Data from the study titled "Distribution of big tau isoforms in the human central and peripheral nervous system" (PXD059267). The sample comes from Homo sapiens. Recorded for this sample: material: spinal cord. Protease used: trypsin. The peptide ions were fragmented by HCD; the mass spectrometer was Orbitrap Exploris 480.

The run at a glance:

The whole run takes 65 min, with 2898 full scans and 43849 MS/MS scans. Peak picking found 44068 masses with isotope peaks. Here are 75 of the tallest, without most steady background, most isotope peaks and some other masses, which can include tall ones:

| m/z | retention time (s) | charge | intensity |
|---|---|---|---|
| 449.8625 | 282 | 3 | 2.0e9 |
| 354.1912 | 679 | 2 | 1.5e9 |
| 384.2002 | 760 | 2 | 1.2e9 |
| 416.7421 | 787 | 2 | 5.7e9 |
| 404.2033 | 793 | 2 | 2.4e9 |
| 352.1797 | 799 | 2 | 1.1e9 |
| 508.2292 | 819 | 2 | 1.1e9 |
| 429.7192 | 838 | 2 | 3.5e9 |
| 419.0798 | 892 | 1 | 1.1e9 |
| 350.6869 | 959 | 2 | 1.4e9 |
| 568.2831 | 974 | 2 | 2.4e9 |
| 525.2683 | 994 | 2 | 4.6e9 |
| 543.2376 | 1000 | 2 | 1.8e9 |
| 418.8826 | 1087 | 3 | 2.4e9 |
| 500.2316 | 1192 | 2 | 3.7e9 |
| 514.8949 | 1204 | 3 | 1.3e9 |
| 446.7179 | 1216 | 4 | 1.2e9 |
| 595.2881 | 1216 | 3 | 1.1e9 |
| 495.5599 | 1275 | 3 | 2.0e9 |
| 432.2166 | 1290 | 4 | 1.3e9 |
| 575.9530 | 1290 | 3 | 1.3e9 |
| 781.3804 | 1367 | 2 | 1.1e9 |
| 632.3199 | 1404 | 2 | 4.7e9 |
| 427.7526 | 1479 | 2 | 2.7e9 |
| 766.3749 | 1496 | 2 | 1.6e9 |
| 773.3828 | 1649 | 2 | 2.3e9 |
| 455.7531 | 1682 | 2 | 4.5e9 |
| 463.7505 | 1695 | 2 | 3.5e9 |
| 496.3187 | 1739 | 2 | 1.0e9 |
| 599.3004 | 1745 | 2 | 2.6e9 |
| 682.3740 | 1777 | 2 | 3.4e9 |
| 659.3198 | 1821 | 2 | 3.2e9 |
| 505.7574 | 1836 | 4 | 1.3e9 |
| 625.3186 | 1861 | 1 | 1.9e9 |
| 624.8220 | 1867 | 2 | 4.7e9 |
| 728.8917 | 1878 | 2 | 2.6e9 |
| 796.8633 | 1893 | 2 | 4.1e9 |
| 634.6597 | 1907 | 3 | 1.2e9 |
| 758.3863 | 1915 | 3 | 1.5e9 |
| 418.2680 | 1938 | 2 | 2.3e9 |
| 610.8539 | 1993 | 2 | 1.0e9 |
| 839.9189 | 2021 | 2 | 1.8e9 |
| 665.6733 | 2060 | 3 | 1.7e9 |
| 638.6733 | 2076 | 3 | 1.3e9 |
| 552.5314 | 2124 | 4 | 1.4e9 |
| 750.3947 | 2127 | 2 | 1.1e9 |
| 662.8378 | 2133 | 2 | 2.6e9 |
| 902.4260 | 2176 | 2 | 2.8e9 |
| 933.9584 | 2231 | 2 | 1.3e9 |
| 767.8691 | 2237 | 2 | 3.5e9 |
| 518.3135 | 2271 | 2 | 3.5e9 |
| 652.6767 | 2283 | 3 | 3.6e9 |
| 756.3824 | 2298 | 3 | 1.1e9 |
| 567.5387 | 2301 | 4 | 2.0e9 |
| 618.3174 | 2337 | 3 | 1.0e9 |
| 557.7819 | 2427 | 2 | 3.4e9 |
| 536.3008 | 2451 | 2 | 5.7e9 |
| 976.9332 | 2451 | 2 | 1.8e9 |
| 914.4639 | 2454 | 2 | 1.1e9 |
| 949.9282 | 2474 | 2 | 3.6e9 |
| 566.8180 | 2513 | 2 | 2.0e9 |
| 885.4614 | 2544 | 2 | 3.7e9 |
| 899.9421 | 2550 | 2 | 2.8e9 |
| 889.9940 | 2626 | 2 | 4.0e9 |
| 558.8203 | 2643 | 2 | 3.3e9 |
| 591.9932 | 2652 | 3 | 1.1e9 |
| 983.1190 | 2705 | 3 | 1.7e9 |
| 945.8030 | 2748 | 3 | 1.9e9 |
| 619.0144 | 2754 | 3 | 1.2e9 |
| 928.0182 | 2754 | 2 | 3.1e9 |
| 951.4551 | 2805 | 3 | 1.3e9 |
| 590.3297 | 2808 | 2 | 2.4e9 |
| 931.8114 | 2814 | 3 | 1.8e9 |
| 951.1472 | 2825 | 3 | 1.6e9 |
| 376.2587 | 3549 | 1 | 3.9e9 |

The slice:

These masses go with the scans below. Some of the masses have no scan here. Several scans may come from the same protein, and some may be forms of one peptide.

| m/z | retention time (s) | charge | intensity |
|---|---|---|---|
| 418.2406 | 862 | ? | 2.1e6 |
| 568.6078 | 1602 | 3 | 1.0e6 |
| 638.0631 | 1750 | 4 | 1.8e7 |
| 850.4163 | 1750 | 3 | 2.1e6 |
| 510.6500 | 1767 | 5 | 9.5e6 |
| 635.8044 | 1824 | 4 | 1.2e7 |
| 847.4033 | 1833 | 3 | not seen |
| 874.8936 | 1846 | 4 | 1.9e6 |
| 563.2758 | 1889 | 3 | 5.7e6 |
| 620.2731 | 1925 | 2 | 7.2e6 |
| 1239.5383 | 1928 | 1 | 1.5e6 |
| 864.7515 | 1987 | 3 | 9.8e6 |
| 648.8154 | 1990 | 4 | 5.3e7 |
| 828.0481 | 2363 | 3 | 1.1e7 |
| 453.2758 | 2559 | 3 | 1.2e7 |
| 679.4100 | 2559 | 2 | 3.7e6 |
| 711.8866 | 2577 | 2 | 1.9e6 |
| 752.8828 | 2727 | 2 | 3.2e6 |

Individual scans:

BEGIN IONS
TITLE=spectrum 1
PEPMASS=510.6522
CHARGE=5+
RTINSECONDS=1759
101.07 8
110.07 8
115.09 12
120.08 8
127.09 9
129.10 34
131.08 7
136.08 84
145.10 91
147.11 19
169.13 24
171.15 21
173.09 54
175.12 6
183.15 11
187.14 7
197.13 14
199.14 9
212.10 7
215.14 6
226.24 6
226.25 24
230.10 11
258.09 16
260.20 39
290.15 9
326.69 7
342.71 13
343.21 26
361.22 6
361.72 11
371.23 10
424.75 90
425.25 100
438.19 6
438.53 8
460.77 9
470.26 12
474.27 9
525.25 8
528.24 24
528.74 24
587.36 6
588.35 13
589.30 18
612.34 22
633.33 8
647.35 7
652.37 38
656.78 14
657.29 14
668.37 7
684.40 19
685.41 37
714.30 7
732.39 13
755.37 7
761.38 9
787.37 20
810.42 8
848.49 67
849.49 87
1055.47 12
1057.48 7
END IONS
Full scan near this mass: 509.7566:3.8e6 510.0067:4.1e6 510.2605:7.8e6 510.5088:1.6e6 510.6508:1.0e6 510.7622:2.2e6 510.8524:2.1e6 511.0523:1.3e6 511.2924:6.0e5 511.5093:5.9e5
Peak identities:
m/z 110.07: imm(H)
m/z 129.10: y1-H2O
m/z 147.11: y1
m/z 371.23: b3
m/z 438.19: y10^3+
m/z 438.53: y10^3+ M+1
m/z 528.24: y8^2+
m/z 528.74: y8^2+ M+1
m/z 612.34: b6
m/z 656.78: y10^2+
m/z 657.29: y10^2+ M+1
m/z 1055.47: y8
Matches:
1. KLEPSGPISTINPC[+57.0215]PPC[+57.0215]KEC[+57.0215]HK | 60%

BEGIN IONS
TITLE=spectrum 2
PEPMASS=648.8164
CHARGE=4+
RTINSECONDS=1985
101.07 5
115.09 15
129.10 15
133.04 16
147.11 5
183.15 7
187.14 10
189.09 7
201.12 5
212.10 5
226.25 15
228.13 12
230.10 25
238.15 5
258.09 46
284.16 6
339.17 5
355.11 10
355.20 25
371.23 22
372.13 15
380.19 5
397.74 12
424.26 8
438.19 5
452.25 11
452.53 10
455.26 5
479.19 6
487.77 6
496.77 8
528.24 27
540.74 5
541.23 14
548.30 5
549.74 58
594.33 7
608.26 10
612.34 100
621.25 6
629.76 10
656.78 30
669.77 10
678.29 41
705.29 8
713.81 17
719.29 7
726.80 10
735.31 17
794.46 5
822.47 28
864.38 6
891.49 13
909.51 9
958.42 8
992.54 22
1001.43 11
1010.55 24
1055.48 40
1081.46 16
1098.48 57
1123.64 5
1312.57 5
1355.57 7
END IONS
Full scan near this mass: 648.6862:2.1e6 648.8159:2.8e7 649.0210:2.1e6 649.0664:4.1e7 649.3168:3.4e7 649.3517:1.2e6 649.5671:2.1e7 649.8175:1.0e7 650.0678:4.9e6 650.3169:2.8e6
Peak identities:
m/z 129.10: y1-H2O
m/z 133.04: imm(C(cam))
m/z 147.11: y1
m/z 189.09: int ST
m/z 201.12: int IS
m/z 212.10: int NP
m/z 228.13: int IN
m/z 230.10: int PC[+57.0215]-CO
m/z 258.09: int PC[+57.0215]
m/z 339.17: int PSGP
m/z 355.20: b7^2+
m/z 371.23: b3
m/z 372.13: int NPC[+57.0215]
m/z 452.25: int PSGPI
m/z 452.53: y10^3+
m/z 455.26: b9^2+
m/z 496.77: b10-H2O^2+
m/z 540.74: y8-H2O^2+
m/z 541.23: y8-NH3^2+
m/z 549.74: y8^2+
m/z 594.33: b6-H2O
m/z 612.34: b6
m/z 621.25: y9-NH3^2+
m/z 629.76: y9^2+
m/z 669.77: y10-NH3^2+
m/z 678.29: y10^2+
m/z 726.80: y11-NH3^2+
m/z 735.31: y11^2+
m/z 822.47: b8
m/z 891.49: b9-H2O
m/z 909.51: b9
m/z 992.54: b10-H2O
m/z 1001.43: y7
m/z 1010.55: b10
m/z 1081.46: y8-NH3
m/z 1098.48: y8
m/z 1123.64: b11
m/z 1355.57: y10
Matches:
1. KLEPSGPISTINPC[+57.0215]PPC[+57.0215]K[+43.0058]EC[+57.0215]HK | 85%

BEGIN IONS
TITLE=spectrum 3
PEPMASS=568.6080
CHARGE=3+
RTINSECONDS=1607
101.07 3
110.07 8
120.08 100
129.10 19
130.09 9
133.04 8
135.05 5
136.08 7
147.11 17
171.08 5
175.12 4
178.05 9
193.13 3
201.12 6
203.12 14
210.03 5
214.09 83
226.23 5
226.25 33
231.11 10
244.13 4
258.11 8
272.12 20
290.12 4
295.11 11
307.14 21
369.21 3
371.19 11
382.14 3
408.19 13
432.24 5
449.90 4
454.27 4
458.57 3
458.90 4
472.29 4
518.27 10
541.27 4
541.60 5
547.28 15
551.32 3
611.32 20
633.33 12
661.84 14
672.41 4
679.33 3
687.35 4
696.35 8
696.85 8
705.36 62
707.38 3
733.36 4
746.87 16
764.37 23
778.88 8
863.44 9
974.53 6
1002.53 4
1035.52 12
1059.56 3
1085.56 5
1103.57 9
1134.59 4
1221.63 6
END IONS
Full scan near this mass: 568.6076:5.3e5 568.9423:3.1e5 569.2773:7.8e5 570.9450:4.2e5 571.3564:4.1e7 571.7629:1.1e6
Peak identities:
m/z 120.08: imm(F)
m/z 129.10: y1-H2O
m/z 130.09: y1-NH3
m/z 133.04: imm(C(cam))
m/z 147.11: y1
m/z 201.12: int SI
m/z 231.11: b2-CH4SO
m/z 244.13: int SVG
m/z 272.12: int VGD
m/z 290.12: y2-NH3
m/z 295.11: b2
m/z 307.14: y2
m/z 382.14: b3
m/z 408.19: y3
m/z 432.24: y7^2+
m/z 518.27: y9^2+
m/z 547.28: parent-CH4SO^3+
m/z 611.32: y11^2+
m/z 661.84: y12^2+
m/z 696.35: y13-H2O^2+
m/z 696.85: y13-NH3^2+
m/z 705.36: y13^2+
m/z 707.38: y6
m/z 746.87: y14-CH4SO^2+
m/z 778.88: y14^2+
m/z 1035.52: y9
m/z 1134.59: y10
m/z 1221.63: y11
Matches:
1. FM[+15.9949]STSVGDRVSITC[+57.0215]K | 99%

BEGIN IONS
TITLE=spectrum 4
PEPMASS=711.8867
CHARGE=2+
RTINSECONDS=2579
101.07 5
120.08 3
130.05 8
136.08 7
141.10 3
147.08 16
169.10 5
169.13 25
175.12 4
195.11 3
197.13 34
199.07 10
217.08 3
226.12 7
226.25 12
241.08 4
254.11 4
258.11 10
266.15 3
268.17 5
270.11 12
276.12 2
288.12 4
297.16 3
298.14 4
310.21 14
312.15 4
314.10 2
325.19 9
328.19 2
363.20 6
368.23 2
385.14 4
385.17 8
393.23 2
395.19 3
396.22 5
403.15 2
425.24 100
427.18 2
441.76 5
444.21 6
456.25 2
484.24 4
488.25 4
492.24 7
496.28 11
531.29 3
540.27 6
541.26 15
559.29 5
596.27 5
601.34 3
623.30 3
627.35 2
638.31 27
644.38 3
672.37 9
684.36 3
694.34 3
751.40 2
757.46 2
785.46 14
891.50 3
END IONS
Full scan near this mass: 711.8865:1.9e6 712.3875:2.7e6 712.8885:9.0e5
Peak identities:
m/z 101.07: imm(Q)
m/z 130.05: y1-NH3
m/z 136.08: imm(Y)
m/z 141.10: a2
m/z 147.08: y1
m/z 169.10: b2
m/z 258.11: y2-H2O
m/z 266.15: int PPA
m/z 276.12: y2
m/z 297.16: b3
m/z 298.14: int PAE
m/z 325.19: int PQV
m/z 363.20: int PPPA
m/z 368.23: a4
m/z 395.19: int PPAE
m/z 396.22: b4
m/z 427.18: y4-NH3
m/z 444.21: y4
m/z 488.25: int PQVY
m/z 492.24: int PPPAE
m/z 531.29: a5
m/z 541.26: y5
m/z 559.29: b5
m/z 601.34: int PQVYI
m/z 638.31: y6
m/z 672.37: b6
m/z 751.40: y7
m/z 757.46: a7
m/z 785.46: b7
Matches:
1. APQVYILPPPAEQ | 99%

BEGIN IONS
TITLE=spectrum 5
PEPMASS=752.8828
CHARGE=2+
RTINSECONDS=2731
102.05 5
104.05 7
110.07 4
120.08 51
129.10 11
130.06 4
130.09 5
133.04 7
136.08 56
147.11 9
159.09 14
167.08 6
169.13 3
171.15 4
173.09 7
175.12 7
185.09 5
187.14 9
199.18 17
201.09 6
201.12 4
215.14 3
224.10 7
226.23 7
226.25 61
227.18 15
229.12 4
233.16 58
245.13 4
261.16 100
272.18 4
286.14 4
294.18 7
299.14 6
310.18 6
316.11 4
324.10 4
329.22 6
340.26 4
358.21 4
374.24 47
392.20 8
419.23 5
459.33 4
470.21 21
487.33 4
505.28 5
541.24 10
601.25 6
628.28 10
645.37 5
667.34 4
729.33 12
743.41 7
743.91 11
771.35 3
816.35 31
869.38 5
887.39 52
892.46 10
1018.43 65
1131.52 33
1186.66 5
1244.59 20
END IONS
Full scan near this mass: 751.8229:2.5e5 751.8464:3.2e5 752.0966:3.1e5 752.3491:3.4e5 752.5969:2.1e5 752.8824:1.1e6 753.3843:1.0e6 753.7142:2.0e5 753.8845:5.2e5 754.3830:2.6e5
Peak identities:
m/z 104.05: imm(M)
m/z 120.08: imm(F)
m/z 129.10: y1-H2O
m/z 130.09: y1-NH3
m/z 133.04: imm(C(cam))
m/z 136.08: imm(Y)
m/z 147.11: y1
m/z 199.18: int LL-CO
m/z 227.18: int LL
m/z 233.16: a2
m/z 245.13: int LM
m/z 261.16: b2
m/z 310.18: y2
m/z 324.10: int C[+57.0215]Y
m/z 340.26: int LLL
m/z 358.21: int LLM
m/z 374.24: b3
m/z 459.33: a4
m/z 470.21: y3
m/z 487.33: b4
m/z 541.24: y4
m/z 628.28: y5
m/z 729.33: y6
m/z 816.35: y7
m/z 869.38: y8-H2O
m/z 887.39: y8
m/z 1018.43: y9
m/z 1131.52: y10
m/z 1244.59: y11
Matches:
1. FLLLMASTSAC[+57.0215]YK | 99%
Source protein: Protein-arginine deiminase type-2 (PADI2, Q9Y2J8)

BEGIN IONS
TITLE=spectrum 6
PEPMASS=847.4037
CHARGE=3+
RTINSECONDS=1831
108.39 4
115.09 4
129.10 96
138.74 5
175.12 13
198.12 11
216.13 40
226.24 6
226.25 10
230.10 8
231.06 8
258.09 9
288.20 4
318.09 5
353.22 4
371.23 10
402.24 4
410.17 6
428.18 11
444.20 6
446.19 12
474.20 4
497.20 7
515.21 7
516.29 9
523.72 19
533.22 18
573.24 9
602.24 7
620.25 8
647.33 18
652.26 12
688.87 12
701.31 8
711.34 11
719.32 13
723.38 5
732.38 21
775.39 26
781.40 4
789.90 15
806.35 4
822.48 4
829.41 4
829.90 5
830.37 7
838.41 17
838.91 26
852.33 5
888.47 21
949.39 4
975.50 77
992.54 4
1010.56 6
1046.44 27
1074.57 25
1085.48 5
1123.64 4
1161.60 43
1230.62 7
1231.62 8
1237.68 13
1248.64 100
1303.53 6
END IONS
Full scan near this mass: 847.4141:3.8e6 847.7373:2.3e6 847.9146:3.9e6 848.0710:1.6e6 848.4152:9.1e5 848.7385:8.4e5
Peak identities:
m/z 129.10: y1-H2O
m/z 353.22: b3-H2O
m/z 371.23: b3
m/z 444.20: y3
m/z 515.21: y8-NH3^2+
m/z 523.72: y8^2+
m/z 573.24: y4
m/z 652.26: y10^2+
m/z 822.48: b8
m/z 852.33: y6
m/z 949.39: y7
m/z 992.54: b10-H2O
m/z 1010.56: b10
m/z 1046.44: y8
m/z 1085.48: y19^2+
m/z 1123.64: b11
m/z 1237.68: b12
m/z 1303.53: y10
Matches:
1. KLEPSGPISTINPC[+57.0215]PPC[+47.9847]KEC[+57.0215]HK | 40%

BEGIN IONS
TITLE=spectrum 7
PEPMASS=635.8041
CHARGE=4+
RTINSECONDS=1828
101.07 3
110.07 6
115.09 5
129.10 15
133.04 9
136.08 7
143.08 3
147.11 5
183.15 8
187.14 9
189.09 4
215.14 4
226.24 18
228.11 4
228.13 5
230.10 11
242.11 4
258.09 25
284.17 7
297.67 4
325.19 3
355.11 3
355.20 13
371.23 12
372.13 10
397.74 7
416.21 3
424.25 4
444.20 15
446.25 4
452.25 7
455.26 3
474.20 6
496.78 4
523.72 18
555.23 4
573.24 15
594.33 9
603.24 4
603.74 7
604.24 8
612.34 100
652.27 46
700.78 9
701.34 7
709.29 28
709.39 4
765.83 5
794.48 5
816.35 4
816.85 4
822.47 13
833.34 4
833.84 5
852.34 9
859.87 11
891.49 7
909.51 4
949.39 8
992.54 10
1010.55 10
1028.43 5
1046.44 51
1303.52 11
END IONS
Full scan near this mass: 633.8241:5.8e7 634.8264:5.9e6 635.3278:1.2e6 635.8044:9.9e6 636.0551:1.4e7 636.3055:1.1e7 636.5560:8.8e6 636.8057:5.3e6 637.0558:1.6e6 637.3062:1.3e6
Relative to scan 2, the neutral mass is about 52.05 Da lighter. Shared peaks include scan 2's b3, b6, b7^2+, b8, b9, b9^2+, b10 and y1. Moved by the same mass, divided by the ion's charge: scan 2's y7 to 949.39, y8 to 1046.44, y8^2+ to 523.72, y9^2+ to 603.74, y10 to 1303.52.
Peak identities:
m/z 110.07: imm(H)
m/z 129.10: y1-H2O
m/z 133.04: imm(C(cam))
m/z 147.11: y1
m/z 187.14: int TI-CO
m/z 189.09: int ST
m/z 215.14: int TI
m/z 228.13: int IN
m/z 230.10: int PC[+57.0215]-CO
m/z 242.11: int PSG
m/z 258.09: int PC[+57.0215]
m/z 284.17: y2
m/z 297.67: b6-H2O^2+
m/z 325.19: int INP
m/z 355.20: b7^2+
m/z 371.23: b3
m/z 372.13: int NPC[+57.0215]
m/z 416.21: int STIN
m/z 444.20: y3
m/z 446.25: b9-H2O^2+
m/z 452.25: int PSGPI
m/z 455.26: b9^2+
m/z 474.20: int PPC[+47.9847]K
m/z 496.78: b10-H2O^2+
m/z 523.72: y8^2+
m/z 555.23: y4-H2O
m/z 573.24: y4
m/z 594.33: b6-H2O
m/z 603.24: int PPC[+47.9847]KE
m/z 603.74: y9^2+
m/z 604.24: y9^2+ M+1
m/z 612.34: b6
m/z 652.27: y10^2+
m/z 700.78: y11-NH3^2+
m/z 701.34: y5
m/z 709.29: y11^2+
m/z 709.39: b7
m/z 765.83: y12^2+
m/z 794.48: a8
m/z 816.35: y13^2+
m/z 816.85: y13^2+ M+1
m/z 822.47: b8
m/z 852.34: y6
m/z 859.87: y14^2+
m/z 891.49: b9-H2O
m/z 909.51: b9
m/z 949.39: y7
m/z 992.54: b10-H2O
m/z 1010.55: b10
m/z 1028.43: y8-H2O
m/z 1046.44: y8
m/z 1303.52: y10
Matches:
1. KLEPSGPISTINPC[+57.0215]PPC[+47.9847]KEC[+57.0215]HK | 90%

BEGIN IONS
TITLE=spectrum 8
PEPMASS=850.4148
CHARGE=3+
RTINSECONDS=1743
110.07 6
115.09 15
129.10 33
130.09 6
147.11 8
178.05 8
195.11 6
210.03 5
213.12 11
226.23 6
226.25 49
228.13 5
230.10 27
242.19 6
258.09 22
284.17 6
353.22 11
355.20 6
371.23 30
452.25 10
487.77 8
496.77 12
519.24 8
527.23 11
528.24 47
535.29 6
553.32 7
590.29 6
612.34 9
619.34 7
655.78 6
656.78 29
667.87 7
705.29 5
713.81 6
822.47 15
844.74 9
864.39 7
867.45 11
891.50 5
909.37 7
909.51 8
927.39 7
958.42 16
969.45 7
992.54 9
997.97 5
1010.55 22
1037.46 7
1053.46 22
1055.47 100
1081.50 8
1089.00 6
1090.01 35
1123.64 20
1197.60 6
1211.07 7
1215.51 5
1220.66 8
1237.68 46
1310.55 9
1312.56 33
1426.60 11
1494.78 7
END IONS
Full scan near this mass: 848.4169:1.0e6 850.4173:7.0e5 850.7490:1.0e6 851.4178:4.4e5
Relative to scan 7, this peptide measures about 9.04 Da heavier. The peaks in common include scan 7's b3, b6, b7^2+, b8, b9, b10, y1 and y2. Moved by the same mass, divided by the ion's charge: that scan's y7 to 958.42, y8 to 1055.47, y8^2+ to 528.24, y10 to 1312.56, y10^2+ to 656.78.
Peak identities:
m/z 110.07: imm(H)
m/z 129.10: y1-H2O
m/z 130.09: y1-NH3
m/z 147.11: y1
m/z 195.11: int PP
m/z 228.13: int IN
m/z 230.10: int PC[+57.0215]-CO
m/z 242.19: b2
m/z 258.09: int PC[+57.0215]
m/z 284.17: y2
m/z 353.22: b3-H2O
m/z 355.20: b7^2+
m/z 371.23: b3
m/z 452.25: int PSGPI
m/z 496.77: b10-H2O^2+
m/z 528.24: y8^2+
m/z 553.32: b11-H2O^2+
m/z 612.34: b6
m/z 619.34: b12^2+
m/z 656.78: y10^2+
m/z 667.87: b13^2+
m/z 705.29: y11-NH3^2+
m/z 713.81: y11^2+
m/z 822.47: b8
m/z 844.74: parent-NH3^3+
m/z 864.39: y14^2+
m/z 891.50: b9-H2O
m/z 909.51: b9
m/z 958.42: y7
m/z 969.45: y16^2+
m/z 992.54: b10-H2O
m/z 997.97: y17^2+
m/z 1010.55: b10
m/z 1037.46: y8-H2O
m/z 1055.47: y8
m/z 1081.50: y19-NH3^2+
m/z 1090.01: y19^2+
m/z 1123.64: b11
m/z 1211.07: y21^2+
m/z 1215.51: y9
m/z 1220.66: b12-NH3
m/z 1237.68: b12
m/z 1312.56: y10
m/z 1426.60: y11
Matches:
1. KLEPSGPISTINPC[+57.0215]PPC[+57.0215]KEC[+57.0215]HK | 99%

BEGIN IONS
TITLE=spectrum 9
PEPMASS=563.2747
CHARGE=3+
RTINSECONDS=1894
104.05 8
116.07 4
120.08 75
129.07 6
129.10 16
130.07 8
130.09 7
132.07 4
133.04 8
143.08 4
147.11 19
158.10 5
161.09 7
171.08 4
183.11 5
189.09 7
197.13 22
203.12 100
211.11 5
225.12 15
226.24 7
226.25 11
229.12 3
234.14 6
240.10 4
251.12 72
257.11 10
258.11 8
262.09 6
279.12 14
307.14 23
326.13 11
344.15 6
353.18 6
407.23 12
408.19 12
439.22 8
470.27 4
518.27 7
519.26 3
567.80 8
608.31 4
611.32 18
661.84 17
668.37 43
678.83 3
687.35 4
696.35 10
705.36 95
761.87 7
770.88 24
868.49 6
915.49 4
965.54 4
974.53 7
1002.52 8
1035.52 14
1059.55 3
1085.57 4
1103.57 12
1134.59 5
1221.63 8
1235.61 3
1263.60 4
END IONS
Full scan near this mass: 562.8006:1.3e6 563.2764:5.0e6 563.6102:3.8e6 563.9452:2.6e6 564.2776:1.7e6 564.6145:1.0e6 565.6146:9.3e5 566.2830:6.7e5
Against scan 3, this peptide measures about 16.00 Da lighter. Recurring here: scan 3's y3, y9, y9^2+, y10, y11, y11^2+, y12^2+ and y13^2+. Shifted by that mass, divided by the ion's charge: scan 3's b2 to 279.12, y14^2+ to 770.88.
Peak identities:
m/z 104.05: imm(M)
m/z 120.08: imm(F)
m/z 129.10: y1-H2O
m/z 130.09: y1-NH3
m/z 133.04: imm(C(cam))
m/z 147.11: y1
m/z 161.09: int ST-CO
m/z 171.08: int ST-H2O
m/z 189.09: int ST
m/z 251.12: a2
m/z 262.09: int TC[+57.0215]
m/z 279.12: b2
m/z 307.14: y2
m/z 408.19: y3
m/z 518.27: y9^2+
m/z 567.80: y10^2+
m/z 608.31: y5
m/z 611.32: y11^2+
m/z 661.84: y12^2+
m/z 696.35: y13-H2O^2+
m/z 705.36: y13^2+
m/z 761.87: y14-H2O^2+
m/z 770.88: y14^2+
m/z 1035.52: y9
m/z 1134.59: y10
m/z 1221.63: y11
m/z 1263.60: b12-NH3
Matches:
1. FMSTSVGDRVSITC[+57.0215]K | 99%

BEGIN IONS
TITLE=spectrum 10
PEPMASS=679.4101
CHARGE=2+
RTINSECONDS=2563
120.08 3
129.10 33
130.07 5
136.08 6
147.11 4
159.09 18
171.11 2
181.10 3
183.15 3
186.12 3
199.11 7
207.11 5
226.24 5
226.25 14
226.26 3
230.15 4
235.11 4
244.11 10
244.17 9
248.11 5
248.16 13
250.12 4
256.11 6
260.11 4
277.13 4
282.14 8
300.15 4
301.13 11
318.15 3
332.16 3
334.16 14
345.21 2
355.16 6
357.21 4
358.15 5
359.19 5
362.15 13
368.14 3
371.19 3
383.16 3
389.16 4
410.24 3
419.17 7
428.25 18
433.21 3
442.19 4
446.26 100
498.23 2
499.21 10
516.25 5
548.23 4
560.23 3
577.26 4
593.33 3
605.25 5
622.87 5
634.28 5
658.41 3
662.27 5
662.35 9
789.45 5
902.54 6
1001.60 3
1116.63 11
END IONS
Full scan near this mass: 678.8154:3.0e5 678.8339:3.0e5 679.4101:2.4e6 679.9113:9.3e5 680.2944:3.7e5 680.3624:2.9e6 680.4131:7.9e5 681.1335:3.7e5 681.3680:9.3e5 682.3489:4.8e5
Peak identities:
m/z 129.10: y1-H2O
m/z 147.11: y1
m/z 244.17: y2
m/z 345.21: y3
m/z 357.21: b3
m/z 622.87: y11^2+
m/z 658.41: y6
m/z 789.45: y7
m/z 902.54: y8
m/z 1001.60: y9
m/z 1116.63: y10
Matches:
1. IKDVLMISLTPK | 90%

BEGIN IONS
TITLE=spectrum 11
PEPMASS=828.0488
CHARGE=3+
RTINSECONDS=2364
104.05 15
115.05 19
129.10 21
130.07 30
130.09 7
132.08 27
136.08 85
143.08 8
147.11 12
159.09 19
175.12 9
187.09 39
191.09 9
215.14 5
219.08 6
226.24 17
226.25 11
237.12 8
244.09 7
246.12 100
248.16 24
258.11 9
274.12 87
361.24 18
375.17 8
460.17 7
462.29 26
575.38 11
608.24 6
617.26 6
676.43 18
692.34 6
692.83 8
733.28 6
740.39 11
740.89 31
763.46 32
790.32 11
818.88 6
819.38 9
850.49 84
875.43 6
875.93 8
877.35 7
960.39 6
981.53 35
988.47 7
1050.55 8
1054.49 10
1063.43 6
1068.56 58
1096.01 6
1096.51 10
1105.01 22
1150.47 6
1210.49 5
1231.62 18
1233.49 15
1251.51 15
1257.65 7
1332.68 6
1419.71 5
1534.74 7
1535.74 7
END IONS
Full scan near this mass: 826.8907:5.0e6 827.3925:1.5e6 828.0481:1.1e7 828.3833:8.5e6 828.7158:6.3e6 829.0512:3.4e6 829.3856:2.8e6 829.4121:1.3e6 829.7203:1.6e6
Peak identities:
m/z 104.05: imm(M)
m/z 129.10: y1-H2O
m/z 130.09: y1-NH3
m/z 136.08: imm(Y)
m/z 147.11: y1
m/z 159.09: imm(W)
m/z 191.09: int SM-CO
m/z 215.14: int TL
m/z 219.08: int SM
m/z 244.09: int DQ
m/z 246.12: a2
m/z 248.16: y2
m/z 274.12: b2
m/z 361.24: y3
m/z 375.17: b3
m/z 460.17: int TDQD
m/z 462.29: y4
m/z 575.38: y5
m/z 617.26: b11-H2O^2+
m/z 676.43: y6
m/z 733.28: b6
m/z 763.46: y7
m/z 850.49: y8
m/z 875.43: y16^2+
m/z 875.93: y16^2+ M+1
m/z 981.53: y9
m/z 988.47: y18-NH3^2+
m/z 1050.55: y10-H2O
m/z 1054.49: y19^2+
m/z 1063.43: b9
m/z 1068.56: y10
m/z 1096.01: y20-H2O^2+
m/z 1096.51: y20-H2O^2+ M+1
m/z 1105.01: y20^2+
m/z 1150.47: b10
m/z 1231.62: y11
m/z 1251.51: b11
m/z 1332.68: y12
m/z 1419.71: y13
m/z 1534.74: y14
m/z 1535.74: y14 M+1
Matches:
1. SWTDQDSKDSTYSMSSTLTLTK | 99%

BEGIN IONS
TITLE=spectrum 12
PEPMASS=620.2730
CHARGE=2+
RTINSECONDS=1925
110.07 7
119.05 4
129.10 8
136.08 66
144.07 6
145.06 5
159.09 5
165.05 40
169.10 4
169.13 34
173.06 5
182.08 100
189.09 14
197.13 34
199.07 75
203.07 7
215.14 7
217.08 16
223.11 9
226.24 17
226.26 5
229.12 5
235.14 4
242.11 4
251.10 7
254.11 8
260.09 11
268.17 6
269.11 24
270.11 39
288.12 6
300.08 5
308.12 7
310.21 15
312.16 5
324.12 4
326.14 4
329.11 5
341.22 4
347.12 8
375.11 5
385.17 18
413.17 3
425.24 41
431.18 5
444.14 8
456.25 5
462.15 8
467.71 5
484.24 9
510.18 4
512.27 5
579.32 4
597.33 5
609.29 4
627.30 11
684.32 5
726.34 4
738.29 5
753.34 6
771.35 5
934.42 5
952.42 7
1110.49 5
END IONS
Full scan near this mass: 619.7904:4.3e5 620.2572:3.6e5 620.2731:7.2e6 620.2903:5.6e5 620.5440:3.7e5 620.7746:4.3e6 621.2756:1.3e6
Peak identities:
m/z 136.08: imm(Y)
m/z 145.06: int GS
m/z 169.10: int AP
m/z 169.13: int PV-CO
m/z 173.06: int DG
m/z 182.08: y1
m/z 189.09: a2
m/z 197.13: int PV
m/z 199.07: b2-H2O
m/z 203.07: int DS
m/z 217.08: b2
m/z 229.12: int LD
m/z 251.10: y2-H2O
m/z 260.09: int SDG
m/z 268.17: int APV
m/z 269.11: y2
m/z 270.11: b3-H2O
m/z 288.12: b3
m/z 308.12: y3-H2O
m/z 310.21: int PVL
m/z 326.14: y3
m/z 347.12: int SDGS
m/z 375.11: int DSDG
m/z 385.17: b4
m/z 425.24: int PVLD
m/z 431.18: int LDSD
m/z 456.25: a5
m/z 484.24: b5
m/z 510.18: y5-H2O
m/z 512.27: int PVLDS
m/z 579.32: b6-H2O
m/z 597.33: b6
m/z 627.30: int PVLDSD
m/z 738.29: y7-H2O
m/z 934.42: y9-H2O
m/z 952.42: y9
Matches:
1. DTAPVLDSDGSY | 99%

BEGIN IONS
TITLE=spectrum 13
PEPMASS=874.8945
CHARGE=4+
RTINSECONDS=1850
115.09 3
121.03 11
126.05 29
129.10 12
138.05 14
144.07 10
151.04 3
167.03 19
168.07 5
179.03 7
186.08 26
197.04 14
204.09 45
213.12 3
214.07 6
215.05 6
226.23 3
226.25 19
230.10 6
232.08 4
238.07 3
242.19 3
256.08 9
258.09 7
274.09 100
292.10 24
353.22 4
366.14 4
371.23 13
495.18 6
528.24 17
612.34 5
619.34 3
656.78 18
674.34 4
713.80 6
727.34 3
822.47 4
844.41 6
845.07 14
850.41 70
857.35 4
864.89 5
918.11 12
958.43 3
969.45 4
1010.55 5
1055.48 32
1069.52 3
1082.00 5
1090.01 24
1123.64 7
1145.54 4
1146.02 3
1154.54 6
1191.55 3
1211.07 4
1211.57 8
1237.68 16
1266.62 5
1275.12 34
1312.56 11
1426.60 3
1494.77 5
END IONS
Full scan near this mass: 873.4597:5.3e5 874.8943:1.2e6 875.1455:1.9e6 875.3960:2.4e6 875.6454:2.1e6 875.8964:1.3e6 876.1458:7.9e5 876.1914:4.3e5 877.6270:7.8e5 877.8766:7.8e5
Peak identities:
m/z 129.10: y1-H2O
m/z 138.05: oxonium HexNAc fragment
m/z 144.07: oxonium HexNAc fragment
m/z 168.07: oxonium HexNAc-2H2O
m/z 186.08: oxonium HexNAc-H2O
m/z 204.09: oxonium HexNAc
m/z 230.10: int PC[+57.0215]-CO
m/z 242.19: b2
m/z 258.09: int PC[+57.0215]
m/z 274.09: oxonium NeuAc-H2O
m/z 292.10: oxonium NeuAc
m/z 353.22: b3-H2O
m/z 366.14: oxonium HexHexNAc
m/z 371.23: b3
m/z 528.24: y8^2+
m/z 612.34: b6
m/z 619.34: b12^2+
m/z 656.78: y10^2+
m/z 713.80: y11^2+
m/z 822.47: b8
m/z 850.41: Y0^3+
m/z 918.11: Y1^3+
m/z 958.43: y7
m/z 969.45: y16^2+
m/z 1010.55: b10
m/z 1055.48: y8
m/z 1090.01: y19^2+
m/z 1123.64: b11
m/z 1146.02: y20-NH3^2+
m/z 1154.54: y20^2+
m/z 1211.07: y21^2+
m/z 1211.57: y21^2+ M+1
m/z 1237.68: b12
m/z 1275.12: Y0^2+
m/z 1312.56: y10
m/z 1426.60: y11
m/z 1494.77: b14
Matches:
1. KLEPSGPISTINPC[+57.0215]PPC[+57.0215]KEC[+57.0215]HK and O-linked sugar of composition HexNAc1Hex1NeuAc2 (+947.323 Da), position not fixed by the fragments | 90%

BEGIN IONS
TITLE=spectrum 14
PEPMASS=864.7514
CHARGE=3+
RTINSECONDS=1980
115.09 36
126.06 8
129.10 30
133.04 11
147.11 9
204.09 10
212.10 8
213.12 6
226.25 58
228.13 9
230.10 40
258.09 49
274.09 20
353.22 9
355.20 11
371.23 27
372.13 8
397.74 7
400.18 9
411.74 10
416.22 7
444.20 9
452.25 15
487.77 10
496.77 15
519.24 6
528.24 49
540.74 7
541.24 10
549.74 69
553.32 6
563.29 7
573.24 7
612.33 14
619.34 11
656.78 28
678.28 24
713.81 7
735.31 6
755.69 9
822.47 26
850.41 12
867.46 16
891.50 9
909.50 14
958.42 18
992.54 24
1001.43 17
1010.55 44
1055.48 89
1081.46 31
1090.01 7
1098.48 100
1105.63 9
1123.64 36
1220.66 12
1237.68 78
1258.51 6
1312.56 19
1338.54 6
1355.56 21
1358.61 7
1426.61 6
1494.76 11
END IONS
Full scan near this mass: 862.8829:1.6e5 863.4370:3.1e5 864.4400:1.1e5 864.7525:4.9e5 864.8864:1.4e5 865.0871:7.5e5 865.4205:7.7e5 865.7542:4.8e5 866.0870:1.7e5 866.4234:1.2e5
The same neutral mass as scan 2, at another charge and at about the same time. Recurring here: scan 2's b11, y1, y7, y8, y8^2+, y10, y10^2+ and y11^2+.
Peak identities:
m/z 129.10: y1-H2O
m/z 133.04: imm(C(cam))
m/z 147.11: y1
m/z 212.10: int NP
m/z 228.13: int IN
m/z 230.10: int PC[+57.0215]-CO
m/z 258.09: int PC[+57.0215]
m/z 353.22: b3-H2O
m/z 355.20: b7^2+
m/z 371.23: b3
m/z 372.13: int NPC[+57.0215]
m/z 411.74: b8^2+
m/z 416.22: int STIN
m/z 444.20: y3
m/z 452.25: int PSGPI
m/z 496.77: b10-H2O^2+
m/z 540.74: y8-H2O^2+
m/z 541.24: y8-NH3^2+
m/z 549.74: y8^2+
m/z 553.32: b11-H2O^2+
m/z 573.24: y4
m/z 612.33: b6
m/z 619.34: b12^2+
m/z 678.28: y10^2+
m/z 735.31: y11^2+
m/z 822.47: b8
m/z 891.50: b9-H2O
m/z 909.50: b9
m/z 992.54: b10-H2O
m/z 1001.43: y7
m/z 1010.55: b10
m/z 1081.46: y8-NH3
m/z 1098.48: y8
m/z 1105.63: b11-H2O
m/z 1123.64: b11
m/z 1220.66: b12-NH3
m/z 1237.68: b12
m/z 1258.51: y9
m/z 1338.54: y10-NH3
m/z 1355.56: y10
m/z 1494.76: b14
Matches:
1. KLEPSGPISTINPC[+57.0215]PPC[+57.0215]K[+43.0058]EC[+57.0215]HK | 85%

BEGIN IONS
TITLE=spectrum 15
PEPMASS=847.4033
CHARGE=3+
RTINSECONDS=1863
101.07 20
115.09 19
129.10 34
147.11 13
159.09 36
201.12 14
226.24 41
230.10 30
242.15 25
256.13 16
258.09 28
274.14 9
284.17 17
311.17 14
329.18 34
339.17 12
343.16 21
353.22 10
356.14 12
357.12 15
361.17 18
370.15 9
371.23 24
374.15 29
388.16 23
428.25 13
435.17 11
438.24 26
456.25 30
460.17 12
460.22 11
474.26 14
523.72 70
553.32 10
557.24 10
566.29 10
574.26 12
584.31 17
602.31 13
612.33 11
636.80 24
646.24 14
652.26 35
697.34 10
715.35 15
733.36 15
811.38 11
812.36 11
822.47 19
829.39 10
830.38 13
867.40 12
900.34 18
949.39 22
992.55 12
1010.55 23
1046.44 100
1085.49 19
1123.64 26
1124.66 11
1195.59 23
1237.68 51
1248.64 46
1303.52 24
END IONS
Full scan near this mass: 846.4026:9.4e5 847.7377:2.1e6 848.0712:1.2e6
Same neutral mass as scan 7, at another charge. A modification may sit on another residue here, which would move the fragments between the two sites. Recurring here: that scan's b10, y1, y2, y7, y8, y8^2+, y10 and y10^2+.
Peak identities:
m/z 129.10: y1-H2O
m/z 147.11: y1
m/z 284.17: y2
m/z 311.17: int TIN-H2O
m/z 329.18: int TIN
m/z 339.17: int PSGP
m/z 353.22: b3-H2O
m/z 371.23: b3
m/z 435.17: y3
m/z 523.72: y8^2+
m/z 553.32: b11-H2O^2+
m/z 612.33: b6
m/z 652.26: y10^2+
m/z 822.47: b8
m/z 949.39: y7
m/z 992.55: b10-H2O
m/z 1010.55: b10
m/z 1046.44: y8
m/z 1085.49: y19^2+
m/z 1123.64: b11
m/z 1237.68: b12
m/z 1303.52: y10
Matches:
1. KLEPSGPISTINPC[+57.0215]PPC[+57.0215]KEC[+47.9847]HK | 90%

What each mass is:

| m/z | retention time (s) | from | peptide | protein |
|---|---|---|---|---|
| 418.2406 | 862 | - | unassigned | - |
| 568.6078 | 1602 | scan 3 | FM[+15.9949]STSVGDRVSITC[+57.0215]K | - |
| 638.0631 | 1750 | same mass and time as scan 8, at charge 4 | KLEPSGPISTINPC[+57.0215]PPC[+57.0215]KEC[+57.0215]HK | - |
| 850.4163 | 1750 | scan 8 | KLEPSGPISTINPC[+57.0215]PPC[+57.0215]KEC[+57.0215]HK | - |
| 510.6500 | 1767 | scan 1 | KLEPSGPISTINPC[+57.0215]PPC[+57.0215]KEC[+57.0215]HK (uncertain) | - |
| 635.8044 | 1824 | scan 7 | KLEPSGPISTINPC[+57.0215]PPC[+47.9847]KEC[+57.0215]HK | - |
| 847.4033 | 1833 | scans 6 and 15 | KLEPSGPISTINPC[+57.0215]PPC[+57.0215]KEC[+47.9847]HK | - |
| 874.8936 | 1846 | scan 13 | KLEPSGPISTINPC[+57.0215]PPC[+57.0215]KEC[+57.0215]HK with O-linked sugar of composition HexNAc1Hex1NeuAc2 (+947.323 Da) (unlocalised) | - |
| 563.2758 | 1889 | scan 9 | FMSTSVGDRVSITC[+57.0215]K | - |
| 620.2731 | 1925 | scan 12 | DTAPVLDSDGSY | - |
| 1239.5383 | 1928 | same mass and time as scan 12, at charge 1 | DTAPVLDSDGSY | - |
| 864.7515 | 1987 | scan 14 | KLEPSGPISTINPC[+57.0215]PPC[+57.0215]K[+43.0058]EC[+57.0215]HK | - |
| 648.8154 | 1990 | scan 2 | KLEPSGPISTINPC[+57.0215]PPC[+57.0215]K[+43.0058]EC[+57.0215]HK | - |
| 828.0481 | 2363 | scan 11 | SWTDQDSKDSTYSMSSTLTLTK | - |
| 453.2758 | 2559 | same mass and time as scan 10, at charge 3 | IKDVLMISLTPK | - |
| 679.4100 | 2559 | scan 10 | IKDVLMISLTPK | - |
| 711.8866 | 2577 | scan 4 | APQVYILPPPAEQ | - |
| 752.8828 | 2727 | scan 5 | FLLLMASTSAC[+57.0215]YK | PADI2 |